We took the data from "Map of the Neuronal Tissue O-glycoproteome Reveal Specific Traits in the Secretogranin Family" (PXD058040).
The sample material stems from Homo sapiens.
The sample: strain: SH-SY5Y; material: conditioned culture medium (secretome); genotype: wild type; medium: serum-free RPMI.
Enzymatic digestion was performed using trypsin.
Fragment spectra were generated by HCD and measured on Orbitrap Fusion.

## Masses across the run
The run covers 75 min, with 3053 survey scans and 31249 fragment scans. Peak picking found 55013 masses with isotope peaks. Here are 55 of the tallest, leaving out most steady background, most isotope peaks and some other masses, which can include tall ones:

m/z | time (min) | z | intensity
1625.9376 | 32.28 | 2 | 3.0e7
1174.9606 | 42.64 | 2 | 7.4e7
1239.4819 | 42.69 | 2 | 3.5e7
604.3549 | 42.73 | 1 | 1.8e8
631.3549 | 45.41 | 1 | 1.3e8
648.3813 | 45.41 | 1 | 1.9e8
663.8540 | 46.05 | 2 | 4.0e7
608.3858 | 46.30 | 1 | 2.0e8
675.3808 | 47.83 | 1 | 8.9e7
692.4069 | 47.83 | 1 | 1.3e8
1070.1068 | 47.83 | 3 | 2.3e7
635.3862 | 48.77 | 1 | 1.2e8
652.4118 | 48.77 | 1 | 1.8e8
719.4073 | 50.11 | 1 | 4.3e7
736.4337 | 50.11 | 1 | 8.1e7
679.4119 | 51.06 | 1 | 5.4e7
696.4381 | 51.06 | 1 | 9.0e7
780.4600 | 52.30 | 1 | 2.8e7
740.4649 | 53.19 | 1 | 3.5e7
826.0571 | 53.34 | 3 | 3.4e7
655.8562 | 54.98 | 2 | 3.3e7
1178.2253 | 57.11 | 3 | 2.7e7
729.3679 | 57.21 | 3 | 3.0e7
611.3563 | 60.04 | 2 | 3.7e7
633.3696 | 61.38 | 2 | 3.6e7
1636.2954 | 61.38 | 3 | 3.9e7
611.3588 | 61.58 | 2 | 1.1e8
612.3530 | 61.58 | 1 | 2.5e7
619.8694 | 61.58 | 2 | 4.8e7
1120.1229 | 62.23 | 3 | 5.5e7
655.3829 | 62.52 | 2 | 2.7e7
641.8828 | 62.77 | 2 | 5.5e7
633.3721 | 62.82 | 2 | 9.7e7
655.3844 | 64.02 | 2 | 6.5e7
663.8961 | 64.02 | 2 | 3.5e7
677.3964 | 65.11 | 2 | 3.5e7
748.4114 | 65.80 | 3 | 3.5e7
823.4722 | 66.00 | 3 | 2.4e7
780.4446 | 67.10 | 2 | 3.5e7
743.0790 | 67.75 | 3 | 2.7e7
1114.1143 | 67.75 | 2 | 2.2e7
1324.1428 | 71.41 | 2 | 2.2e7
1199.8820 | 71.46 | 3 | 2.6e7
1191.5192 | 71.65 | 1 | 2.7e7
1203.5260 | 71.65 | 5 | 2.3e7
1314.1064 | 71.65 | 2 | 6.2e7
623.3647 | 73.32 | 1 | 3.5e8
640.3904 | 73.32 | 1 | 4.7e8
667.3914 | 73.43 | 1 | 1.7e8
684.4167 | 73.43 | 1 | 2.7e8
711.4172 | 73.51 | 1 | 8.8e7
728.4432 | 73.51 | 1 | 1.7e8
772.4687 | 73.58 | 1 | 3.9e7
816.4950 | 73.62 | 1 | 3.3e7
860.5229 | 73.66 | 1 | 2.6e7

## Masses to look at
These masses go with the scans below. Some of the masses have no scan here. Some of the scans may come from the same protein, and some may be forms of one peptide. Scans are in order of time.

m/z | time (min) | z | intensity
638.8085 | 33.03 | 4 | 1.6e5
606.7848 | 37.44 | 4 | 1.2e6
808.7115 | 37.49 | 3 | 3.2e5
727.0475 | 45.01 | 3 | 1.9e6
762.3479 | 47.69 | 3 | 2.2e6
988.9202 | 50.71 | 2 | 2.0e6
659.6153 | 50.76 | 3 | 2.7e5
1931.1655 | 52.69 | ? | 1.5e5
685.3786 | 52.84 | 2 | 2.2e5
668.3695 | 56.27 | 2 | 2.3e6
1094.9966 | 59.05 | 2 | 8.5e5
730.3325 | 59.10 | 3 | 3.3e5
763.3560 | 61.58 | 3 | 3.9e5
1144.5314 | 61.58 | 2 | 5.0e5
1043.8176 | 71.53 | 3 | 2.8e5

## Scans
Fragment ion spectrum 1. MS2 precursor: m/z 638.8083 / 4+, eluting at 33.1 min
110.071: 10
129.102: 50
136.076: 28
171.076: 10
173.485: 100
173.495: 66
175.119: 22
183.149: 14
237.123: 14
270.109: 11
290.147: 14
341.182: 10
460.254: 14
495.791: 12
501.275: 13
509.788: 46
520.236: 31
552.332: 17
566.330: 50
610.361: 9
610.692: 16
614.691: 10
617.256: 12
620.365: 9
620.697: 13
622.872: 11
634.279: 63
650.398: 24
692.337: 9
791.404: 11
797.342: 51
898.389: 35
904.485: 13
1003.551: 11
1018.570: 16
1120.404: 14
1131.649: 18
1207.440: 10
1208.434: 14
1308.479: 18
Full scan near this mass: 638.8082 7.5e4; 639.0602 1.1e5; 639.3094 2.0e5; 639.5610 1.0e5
Proposed sequence: KVVSVHPGDVLITSC(cys)TYNTEDR (highly likely)
Peaks accounted for:
110.071: 10 [immonium H]
129.102: 50 [?]
136.076: 28 [immonium Y]
171.076: 10 [?]
173.485: 100 [?]
173.495: 66 [?]
175.119: 22 [y1]
183.149: 14 [?]
237.123: 14 [?]
270.109: 11 [int. PGD]
290.147: 14 [y2]
341.182: 10 [?]
460.254: 14 [b9++]
495.791: 12 [?]
501.275: 13 [b10-NH3++]
509.788: 46 [b10++]
520.236: 31 [y4]
552.332: 17 [?]
566.330: 50 [b11++]
610.361: 9 [?]
610.692: 16 [?]
614.691: 10 [?]
617.256: 12 [y5-NH3]
620.365: 9 [?]
620.697: 13 [?]
622.872: 11 [b12++]
634.279: 63 [y5]
650.398: 24 [b6]
692.337: 9 [?]
791.404: 11 [?]
797.342: 51 [y6]
898.389: 35 [y7]
904.485: 13 [?]
1003.551: 11 [?]
1018.570: 16 [b10]
1120.404: 14 [y8]
1131.649: 18 [b11]
1207.440: 10 [y9]
1208.434: 14 [y9 isotope]
1308.479: 18 [y10]

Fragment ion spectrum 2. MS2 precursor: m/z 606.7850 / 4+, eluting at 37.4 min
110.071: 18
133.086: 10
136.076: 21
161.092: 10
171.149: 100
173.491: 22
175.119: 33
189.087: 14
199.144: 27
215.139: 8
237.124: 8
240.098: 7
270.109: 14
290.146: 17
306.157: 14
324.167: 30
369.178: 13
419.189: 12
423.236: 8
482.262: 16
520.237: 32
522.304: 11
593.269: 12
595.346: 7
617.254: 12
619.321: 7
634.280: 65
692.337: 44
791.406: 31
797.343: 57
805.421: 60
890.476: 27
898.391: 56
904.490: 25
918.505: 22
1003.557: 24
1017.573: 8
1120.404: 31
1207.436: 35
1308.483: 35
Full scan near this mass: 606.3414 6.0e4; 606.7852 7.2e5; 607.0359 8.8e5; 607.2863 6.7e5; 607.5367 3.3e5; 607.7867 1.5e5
Relative to scan 1, this peptide measures about 128.09 Da lighter. Recurring here: that scan's y2, y4, y5, y6, y7, y8, y9 and y10. Moved by the same mass: scan 1's b6 to 522.304 (b5 here), b10 to 890.476 (b9 here), b11 to 1003.557 (b10 here).
Proposed sequence: VVSVHPGDVLITSC(cys)TYNTEDR (highly likely)
Peaks accounted for:
110.071: 18 [immonium H]
133.086: 10 [?]
136.076: 21 [immonium Y]
161.092: 10 [int. TS-CO]
171.149: 100 [a2]
173.491: 22 [?]
175.119: 33 [y1]
189.087: 14 [int. TS]
199.144: 27 [b2]
215.139: 8 [int. IT]
237.124: 8 [?]
240.098: 7 [?]
270.109: 14 [int. PGD]
290.146: 17 [y2]
306.157: 14 [int. SVH-H2O]
324.167: 30 [int. SVH]
369.178: 13 [int. PGDV]
419.189: 12 [y3]
423.236: 8 [int. VSVH]
482.262: 16 [int. PGDVL]
520.237: 32 [y4]
522.304: 11 [b5]
593.269: 12 [?]
595.346: 7 [int. PGDVLI]
617.254: 12 [y5-NH3]
619.321: 7 [?]
634.280: 65 [y5]
692.337: 44 [?]
791.406: 31 [b8]
797.343: 57 [y6]
805.421: 60 [?]
890.476: 27 [b9]
898.391: 56 [y7]
904.490: 25 [?]
918.505: 22 [?]
1003.557: 24 [b10]
1017.573: 8 [?]
1120.404: 31 [y8]
1207.436: 35 [y9]
1308.483: 35 [y10]

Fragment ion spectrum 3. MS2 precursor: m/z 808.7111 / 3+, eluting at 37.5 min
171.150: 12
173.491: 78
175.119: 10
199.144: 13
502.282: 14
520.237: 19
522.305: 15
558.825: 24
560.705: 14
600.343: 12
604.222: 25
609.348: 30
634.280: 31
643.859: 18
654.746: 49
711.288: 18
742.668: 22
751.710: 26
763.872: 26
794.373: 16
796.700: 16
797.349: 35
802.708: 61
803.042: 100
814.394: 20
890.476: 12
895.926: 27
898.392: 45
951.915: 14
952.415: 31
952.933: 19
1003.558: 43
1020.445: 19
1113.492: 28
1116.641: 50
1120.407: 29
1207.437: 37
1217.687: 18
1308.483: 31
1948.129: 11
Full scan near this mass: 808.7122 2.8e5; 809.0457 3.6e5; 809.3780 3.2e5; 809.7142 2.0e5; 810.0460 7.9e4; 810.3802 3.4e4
The same neutral mass as scan 2, in a different charge state and at about the same time. The peaks in common include that scan's y1, y4, y5, y6, y7, y8, y9 and y10.
Proposed sequence: VVSVHPGDVLITSC(cys)TYNTEDR (highly likely)
Peaks accounted for:
171.150: 12 [a2]
173.491: 78 [?]
175.119: 10 [y1]
199.144: 13 [b2]
502.282: 14 [b10++]
520.237: 19 [y4]
522.305: 15 [b5]
558.825: 24 [b11++]
560.705: 14 [y8++]
600.343: 12 [b12-H2O++]
604.222: 25 [y9++]
609.348: 30 [b12++]
634.280: 31 [y5]
643.859: 18 [b13-H2O++]
654.746: 49 [y10++]
711.288: 18 [y11++]
742.668: 22 [y19+++]
751.710: 26 [?]
763.872: 26 [b14++]
794.373: 16 [?]
796.700: 16 [?]
797.349: 35 [y6]
802.708: 61 [parent-H2O+++]
803.042: 100 [parent-NH3+++]
814.394: 20 [b15++]
890.476: 12 [b9]
895.926: 27 [b16++]
898.392: 45 [y7]
951.915: 14 [y16++]
952.415: 31 [y16++ isotope]
952.933: 19 [?]
1003.558: 43 [b10]
1020.445: 19 [y17++]
1113.492: 28 [y19++]
1116.641: 50 [b11]
1120.407: 29 [y8]
1207.437: 37 [y9]
1217.687: 18 [b12]
1308.483: 31 [y10]
1948.129: 11 [?]

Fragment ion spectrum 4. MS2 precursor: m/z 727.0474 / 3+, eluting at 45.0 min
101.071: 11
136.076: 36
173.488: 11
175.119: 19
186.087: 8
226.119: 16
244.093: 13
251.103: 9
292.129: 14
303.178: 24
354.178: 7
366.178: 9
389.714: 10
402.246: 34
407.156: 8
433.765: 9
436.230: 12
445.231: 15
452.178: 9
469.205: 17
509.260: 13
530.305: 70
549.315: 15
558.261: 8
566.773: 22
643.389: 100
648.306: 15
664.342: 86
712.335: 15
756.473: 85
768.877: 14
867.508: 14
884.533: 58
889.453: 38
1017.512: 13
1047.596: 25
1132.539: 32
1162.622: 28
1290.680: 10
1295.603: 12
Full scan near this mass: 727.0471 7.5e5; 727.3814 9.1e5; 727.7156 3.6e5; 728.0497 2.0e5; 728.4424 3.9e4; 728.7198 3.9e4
Proposed sequence: GQIHLDPQQDYQLLQVQR (almost certain)
Peaks accounted for:
101.071: 11 [immonium Q]
136.076: 36 [immonium Y]
173.488: 11 [?]
175.119: 19 [y1]
186.087: 8 [b2]
226.119: 16 [int. PQ]
244.093: 13 [int. QD]
251.103: 9 [?]
292.129: 14 [int. YQ]
303.178: 24 [y2]
354.178: 7 [int. PQQ]
366.178: 9 [int. HLD]
389.714: 10 [?]
402.246: 34 [y3]
407.156: 8 [int. QDY]
433.765: 9 [?]
436.230: 12 [b4]
445.231: 15 [b8++]
452.178: 9 [?]
469.205: 17 [int. DPQQ]
509.260: 13 [b9++]
530.305: 70 [y4]
549.315: 15 [b5]
558.261: 8 [b10-NH3++]
566.773: 22 [b10++]
643.389: 100 [y5]
648.306: 15 [b11++]
664.342: 86 [b6]
712.335: 15 [b12++]
756.473: 85 [y6]
768.877: 14 [b13++]
867.508: 14 [y7-NH3]
884.533: 58 [y7]
889.453: 38 [b8]
1017.512: 13 [b9]
1047.596: 25 [y8]
1132.539: 32 [b10]
1162.622: 28 [y9]
1290.680: 10 [y10]
1295.603: 12 [b11]

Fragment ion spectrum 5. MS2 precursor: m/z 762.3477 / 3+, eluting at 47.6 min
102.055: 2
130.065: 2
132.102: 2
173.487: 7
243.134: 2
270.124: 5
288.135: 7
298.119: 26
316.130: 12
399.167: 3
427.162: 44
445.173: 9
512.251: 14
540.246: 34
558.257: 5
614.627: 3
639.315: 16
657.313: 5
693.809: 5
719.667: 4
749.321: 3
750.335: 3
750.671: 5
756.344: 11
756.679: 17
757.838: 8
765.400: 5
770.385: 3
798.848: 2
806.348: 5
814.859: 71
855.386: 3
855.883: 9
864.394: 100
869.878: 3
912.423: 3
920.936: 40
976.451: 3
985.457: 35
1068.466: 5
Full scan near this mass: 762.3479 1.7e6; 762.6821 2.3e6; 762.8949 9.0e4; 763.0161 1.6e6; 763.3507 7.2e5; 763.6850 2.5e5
Proposed sequence: EWEIVNQDNHYSPHFQEI (highly likely)
Peaks accounted for:
102.055: 2 [a1]
130.065: 2 [?]
132.102: 2 [y1]
173.487: 7 [?]
243.134: 2 [y2-H2O]
270.124: 5 [?]
288.135: 7 [a2]
298.119: 26 [b2-H2O]
316.130: 12 [b2]
399.167: 3 [?]
427.162: 44 [b3-H2O]
445.173: 9 [b3]
512.251: 14 [?]
540.246: 34 [b4-H2O]
558.257: 5 [b4]
614.627: 3 [?]
639.315: 16 [b5-H2O]
657.313: 5 [?]
693.809: 5 [y11++]
719.667: 4 [?]
749.321: 3 [b12-H2O++]
750.335: 3 [?]
750.671: 5 [?]
756.344: 11 [parent-H2O+++]
756.679: 17 [parent-NH3+++]
757.838: 8 [y12++]
765.400: 5 [?]
770.385: 3 [y6]
798.848: 2 [?]
806.348: 5 [y13-NH3++]
814.859: 71 [y13++]
855.386: 3 [y14-H2O++]
855.883: 9 [y14-NH3++]
864.394: 100 [y14++]
869.878: 3 [?]
912.423: 3 [y15-NH3++]
920.936: 40 [y15++]
976.451: 3 [y16-H2O++]
985.457: 35 [y16++]
1068.466: 5 [b17-H2O++]

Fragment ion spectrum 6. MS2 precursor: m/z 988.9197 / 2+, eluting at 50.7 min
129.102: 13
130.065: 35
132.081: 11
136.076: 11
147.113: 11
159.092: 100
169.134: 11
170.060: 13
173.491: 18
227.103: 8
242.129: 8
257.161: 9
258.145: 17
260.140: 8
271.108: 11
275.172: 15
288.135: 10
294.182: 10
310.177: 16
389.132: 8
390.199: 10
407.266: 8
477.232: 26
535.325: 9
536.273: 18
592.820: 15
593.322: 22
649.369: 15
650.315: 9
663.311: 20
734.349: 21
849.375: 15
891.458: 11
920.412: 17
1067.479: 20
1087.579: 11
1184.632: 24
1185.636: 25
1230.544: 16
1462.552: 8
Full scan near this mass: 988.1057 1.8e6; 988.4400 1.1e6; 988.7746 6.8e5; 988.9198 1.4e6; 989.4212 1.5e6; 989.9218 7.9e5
Proposed sequence: WTDGDTAYFADAWSDQK (almost certain)
Peaks accounted for:
129.102: 13 [y1-H2O]
130.065: 35 [?]
132.081: 11 [?]
136.076: 11 [immonium Y]
147.113: 11 [y1]
159.092: 100 [immonium W]
169.134: 11 [?]
170.060: 13 [?]
173.491: 18 [?]
227.103: 8 [?]
242.129: 8 [?]
257.161: 9 [y2-H2O]
258.145: 17 [y2-NH3]
260.140: 8 [a2]
271.108: 11 [?]
275.172: 15 [y2]
288.135: 10 [b2]
294.182: 10 [?]
310.177: 16 [?]
389.132: 8 [int. TDGD]
390.199: 10 [y3]
407.266: 8 [?]
477.232: 26 [y4]
535.325: 9 [?]
536.273: 18 [?]
592.820: 15 [?]
593.322: 22 [?]
649.369: 15 [?]
650.315: 9 [?]
663.311: 20 [y5]
734.349: 21 [y6]
849.375: 15 [y7]
891.458: 11 [?]
920.412: 17 [y8]
1067.479: 20 [y9]
1087.579: 11 [?]
1184.632: 24 [?]
1185.636: 25 [?]
1230.544: 16 [y10]
1462.552: 8 [?]

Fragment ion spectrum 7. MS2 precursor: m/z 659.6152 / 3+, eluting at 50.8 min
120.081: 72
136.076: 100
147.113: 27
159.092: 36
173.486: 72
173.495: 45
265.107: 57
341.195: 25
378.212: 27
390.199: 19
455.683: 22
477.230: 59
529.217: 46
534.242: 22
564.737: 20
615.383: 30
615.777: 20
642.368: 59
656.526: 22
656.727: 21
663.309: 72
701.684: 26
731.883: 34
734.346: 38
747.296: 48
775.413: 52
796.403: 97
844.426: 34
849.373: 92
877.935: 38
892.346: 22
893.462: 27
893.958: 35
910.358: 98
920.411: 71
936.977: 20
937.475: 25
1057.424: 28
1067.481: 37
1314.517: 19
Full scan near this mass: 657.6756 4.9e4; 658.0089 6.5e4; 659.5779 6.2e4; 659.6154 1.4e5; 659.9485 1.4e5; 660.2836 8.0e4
The same neutral mass as scan 6, in a different charge state and at about the same time. Shared peaks include that scan's y1, y3, y4, y5, y6, y7, y8 and y9.
Proposed sequence: WTDGDTAYFADAWSDQK (almost certain)
Peaks accounted for:
120.081: 72 [immonium F]
136.076: 100 [immonium Y]
147.113: 27 [y1]
159.092: 36 [immonium W]
173.486: 72 [?]
173.495: 45 [?]
265.107: 57 [?]
341.195: 25 [?]
378.212: 27 [?]
390.199: 19 [y3]
455.683: 22 [?]
477.230: 59 [y4]
529.217: 46 [?]
534.242: 22 [y9++]
564.737: 20 [?]
615.383: 30 [?]
615.777: 20 [y10++]
642.368: 59 [?]
656.526: 22 [?]
656.727: 21 [?]
663.309: 72 [y5]
701.684: 26 [?]
731.883: 34 [?]
734.346: 38 [y6]
747.296: 48 [b7]
775.413: 52 [?]
796.403: 97 [?]
844.426: 34 [?]
849.373: 92 [y7]
877.935: 38 [?]
892.346: 22 [b8-H2O]
893.462: 27 [?]
893.958: 35 [?]
910.358: 98 [b8]
920.411: 71 [y8]
936.977: 20 [?]
937.475: 25 [?]
1057.424: 28 [b9]
1067.481: 37 [y9]
1314.517: 19 [b12]

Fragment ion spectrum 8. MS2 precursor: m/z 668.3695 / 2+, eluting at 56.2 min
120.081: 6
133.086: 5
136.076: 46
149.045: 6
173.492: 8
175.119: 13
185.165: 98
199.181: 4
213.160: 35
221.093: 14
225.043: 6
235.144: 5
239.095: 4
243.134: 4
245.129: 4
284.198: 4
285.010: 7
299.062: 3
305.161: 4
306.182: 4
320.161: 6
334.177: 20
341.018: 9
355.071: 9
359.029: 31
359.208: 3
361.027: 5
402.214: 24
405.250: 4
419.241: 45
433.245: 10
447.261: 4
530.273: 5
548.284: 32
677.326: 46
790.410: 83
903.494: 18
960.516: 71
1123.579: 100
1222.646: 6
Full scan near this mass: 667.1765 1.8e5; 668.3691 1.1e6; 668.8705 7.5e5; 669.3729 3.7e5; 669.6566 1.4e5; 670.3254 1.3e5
Proposed sequence: LVYGILEEPFR (almost certain)
Peaks accounted for:
120.081: 6 [immonium F]
133.086: 5 [?]
136.076: 46 [immonium Y]
149.045: 6 [?]
173.492: 8 [?]
175.119: 13 [y1]
185.165: 98 [a2]
199.181: 4 [?]
213.160: 35 [b2]
221.093: 14 [int. YG]
225.043: 6 [?]
235.144: 5 [?]
239.095: 4 [?]
243.134: 4 [int. LE]
245.129: 4 [int. PF]
284.198: 4 [int. GIL]
285.010: 7 [?]
299.062: 3 [?]
305.161: 4 [y2-NH3]
306.182: 4 [?]
320.161: 6 [int. VYG]
334.177: 20 [int. YGI]
341.018: 9 [?]
355.071: 9 [?]
359.029: 31 [?]
359.208: 3 [?]
361.027: 5 [?]
402.214: 24 [y3-NH3]
405.250: 4 [a4]
419.241: 45 [y3]
433.245: 10 [b4]
447.261: 4 [int. YGIL]
530.273: 5 [y4-H2O]
548.284: 32 [y4]
677.326: 46 [y5]
790.410: 83 [y6]
903.494: 18 [y7]
960.516: 71 [y8]
1123.579: 100 [y9]
1222.646: 6 [y10]

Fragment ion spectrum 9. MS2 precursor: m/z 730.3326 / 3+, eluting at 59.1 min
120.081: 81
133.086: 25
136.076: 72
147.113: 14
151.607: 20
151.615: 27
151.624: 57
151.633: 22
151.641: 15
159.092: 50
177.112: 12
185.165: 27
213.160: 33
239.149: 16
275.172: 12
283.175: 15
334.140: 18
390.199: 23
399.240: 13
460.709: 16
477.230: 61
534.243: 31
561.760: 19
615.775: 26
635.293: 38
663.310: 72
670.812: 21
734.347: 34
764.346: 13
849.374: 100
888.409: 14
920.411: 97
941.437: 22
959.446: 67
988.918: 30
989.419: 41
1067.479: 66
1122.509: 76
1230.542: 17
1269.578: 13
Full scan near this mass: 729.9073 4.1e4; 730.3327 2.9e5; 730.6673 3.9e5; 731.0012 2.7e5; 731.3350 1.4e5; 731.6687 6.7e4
Against scan 6, the neutral mass is about 212.15 Da heavier. Shared peaks include scan 6's y3, y4, y5, y6, y7, y8, y9 and y10.
Proposed sequence: VLWTDGDTAYFADAWSDQK (almost certain)
Peaks accounted for:
120.081: 81 [immonium F]
133.086: 25 [?]
136.076: 72 [immonium Y]
147.113: 14 [y1]
151.607: 20 [?]
151.615: 27 [?]
151.624: 57 [?]
151.633: 22 [?]
151.641: 15 [?]
159.092: 50 [immonium W]
177.112: 12 [?]
185.165: 27 [a2]
213.160: 33 [b2]
239.149: 16 [?]
275.172: 12 [y2]
283.175: 15 [?]
334.140: 18 [int. FAD]
390.199: 23 [y3]
399.240: 13 [b3]
460.709: 16 [y8++]
477.230: 61 [y4]
534.243: 31 [y9++]
561.760: 19 [?]
615.775: 26 [y10++]
635.293: 38 [?]
663.310: 72 [y5]
670.812: 21 [?]
734.347: 34 [y6]
764.346: 13 [?]
849.374: 100 [y7]
888.409: 14 [b8]
920.411: 97 [y8]
941.437: 22 [b9-H2O]
959.446: 67 [b9]
988.918: 30 [y17++]
989.419: 41 [y17++ isotope]
1067.479: 66 [y9]
1122.509: 76 [b10]
1230.542: 17 [y10]
1269.578: 13 [b11]

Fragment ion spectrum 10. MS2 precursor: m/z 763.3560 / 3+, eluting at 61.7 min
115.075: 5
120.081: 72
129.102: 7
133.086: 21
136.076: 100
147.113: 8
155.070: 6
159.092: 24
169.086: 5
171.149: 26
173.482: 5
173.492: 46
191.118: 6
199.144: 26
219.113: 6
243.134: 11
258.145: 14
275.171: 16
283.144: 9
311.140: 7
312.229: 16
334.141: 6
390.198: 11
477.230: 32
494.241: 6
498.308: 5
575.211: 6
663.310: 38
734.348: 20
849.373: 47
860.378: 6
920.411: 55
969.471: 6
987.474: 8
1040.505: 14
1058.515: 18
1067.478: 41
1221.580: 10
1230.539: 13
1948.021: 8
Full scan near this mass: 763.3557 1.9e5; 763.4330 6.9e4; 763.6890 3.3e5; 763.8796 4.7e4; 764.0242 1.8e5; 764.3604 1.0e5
Compared with scan 9, this peptide measures about 99.07 Da heavier. The peaks in common include that scan's y3, y4, y5, y6, y7, y8, y9 and y10. Shifted by that mass: that scan's b2 to 312.229 (b3 here), b3 to 498.308 (b4 here), b8 to 987.474 (b9 here), b9 to 1058.515 (b10 here), b10 to 1221.580 (b11 here).
Proposed sequence: VVLWTDGDTAYFADAWSDQK (almost certain)
Peaks accounted for:
115.075: 5 [?]
120.081: 72 [immonium F]
129.102: 7 [y1-H2O]
133.086: 21 [?]
136.076: 100 [immonium Y]
147.113: 8 [y1]
155.070: 6 [?]
159.092: 24 [immonium W]
169.086: 5 [?]
171.149: 26 [a2]
173.482: 5 [?]
173.492: 46 [?]
191.118: 6 [int. FA-CO]
199.144: 26 [b2]
219.113: 6 [int. FA]
243.134: 11 [?]
258.145: 14 [y2-NH3]
275.171: 16 [y2]
283.144: 9 [int. YF-CO]
311.140: 7 [int. YF]
312.229: 16 [b3]
334.141: 6 [int. FAD]
390.198: 11 [y3]
477.230: 32 [y4]
494.241: 6 [?]
498.308: 5 [b4]
575.211: 6 [?]
663.310: 38 [y5]
734.348: 20 [y6]
849.373: 47 [y7]
860.378: 6 [?]
920.411: 55 [y8]
969.471: 6 [b9-H2O]
987.474: 8 [b9]
1040.505: 14 [b10-H2O]
1058.515: 18 [b10]
1067.478: 41 [y9]
1221.580: 10 [b11]
1230.539: 13 [y10]
1948.021: 8 [?]

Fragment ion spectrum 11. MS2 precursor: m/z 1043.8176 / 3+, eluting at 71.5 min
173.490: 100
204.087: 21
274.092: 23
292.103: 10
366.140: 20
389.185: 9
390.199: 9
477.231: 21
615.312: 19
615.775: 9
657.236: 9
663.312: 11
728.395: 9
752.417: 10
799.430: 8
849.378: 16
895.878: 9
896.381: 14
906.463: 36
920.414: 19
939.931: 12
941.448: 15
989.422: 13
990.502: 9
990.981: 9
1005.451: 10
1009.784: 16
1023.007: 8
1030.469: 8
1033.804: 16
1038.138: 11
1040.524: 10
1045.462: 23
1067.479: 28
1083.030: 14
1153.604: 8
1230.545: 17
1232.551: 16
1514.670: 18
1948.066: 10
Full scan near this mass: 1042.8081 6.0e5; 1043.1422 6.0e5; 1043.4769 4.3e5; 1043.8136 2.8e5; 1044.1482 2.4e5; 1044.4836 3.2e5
Relative to scan 10, this peptide measures about 841.38 Da heavier. The peaks in common include scan 10's y3, y4, y5, y7, y8, y9 and y10. Moved by the same mass: scan 10's b2 to 1040.524 (b10 here), b3 to 1153.604 (b11 here).
Proposed sequence: GELENADLVVLWTDGDTAYFADAWSDQK (highly likely)
Peaks accounted for:
173.490: 100 [?]
204.087: 21 [?]
274.092: 23 [?]
292.103: 10 [?]
366.140: 20 [?]
389.185: 9 [?]
390.199: 9 [y3]
477.231: 21 [y4]
615.312: 19 [?]
615.775: 9 [y10++]
657.236: 9 [?]
663.312: 11 [y5]
728.395: 9 [?]
752.417: 10 [?]
799.430: 8 [?]
849.378: 16 [y7]
895.878: 9 [y16++]
896.381: 14 [y16++ isotope]
906.463: 36 [?]
920.414: 19 [y8]
939.931: 12 [?]
941.448: 15 [?]
989.422: 13 [?]
990.502: 9 [?]
990.981: 9 [?]
1005.451: 10 [?]
1009.784: 16 [?]
1023.007: 8 [?]
1030.469: 8 [?]
1033.804: 16 [?]
1038.138: 11 [parent-NH3+++]
1040.524: 10 [b10]
1045.462: 23 [y18++]
1067.479: 28 [y9]
1083.030: 14 [?]
1153.604: 8 [b11]
1230.545: 17 [y10]
1232.551: 16 [?]
1514.670: 18 [?]
1948.066: 10 [?]

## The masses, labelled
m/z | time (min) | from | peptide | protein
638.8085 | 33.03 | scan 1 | KVVSVHPGDVLITSC(cys)TYNTEDR | DBH
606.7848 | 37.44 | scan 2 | VVSVHPGDVLITSC(cys)TYNTEDR | DBH
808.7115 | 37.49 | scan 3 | VVSVHPGDVLITSC(cys)TYNTEDR | DBH
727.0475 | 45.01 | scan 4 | GQIHLDPQQDYQLLQVQR | DBH
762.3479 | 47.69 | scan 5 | EWEIVNQDNHYSPHFQEI | DBH
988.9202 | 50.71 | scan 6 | WTDGDTAYFADAWSDQK | DBH
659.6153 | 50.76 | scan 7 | WTDGDTAYFADAWSDQK | DBH
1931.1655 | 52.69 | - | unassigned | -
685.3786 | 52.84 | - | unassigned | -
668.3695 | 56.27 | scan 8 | LVYGILEEPFR | DBH
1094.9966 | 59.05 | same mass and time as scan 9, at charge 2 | VLWTDGDTAYFADAWSDQK | DBH
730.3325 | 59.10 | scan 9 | VLWTDGDTAYFADAWSDQK | DBH
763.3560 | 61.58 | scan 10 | VVLWTDGDTAYFADAWSDQK | DBH
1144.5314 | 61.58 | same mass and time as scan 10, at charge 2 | VVLWTDGDTAYFADAWSDQK | DBH
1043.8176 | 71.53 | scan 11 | GELENADLVVLWTDGDTAYFADAWSDQK | DBH

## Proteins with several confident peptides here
- Scans 1, 2, 3, 4, 5, 6, 7, 8, 9, 10 and 11: 9 peptides of Dopamine beta-hydroxylase (DBH, P09172). These scans cover residues 93-138, 168-178, 430-447 and 452-473 of its 617 residues.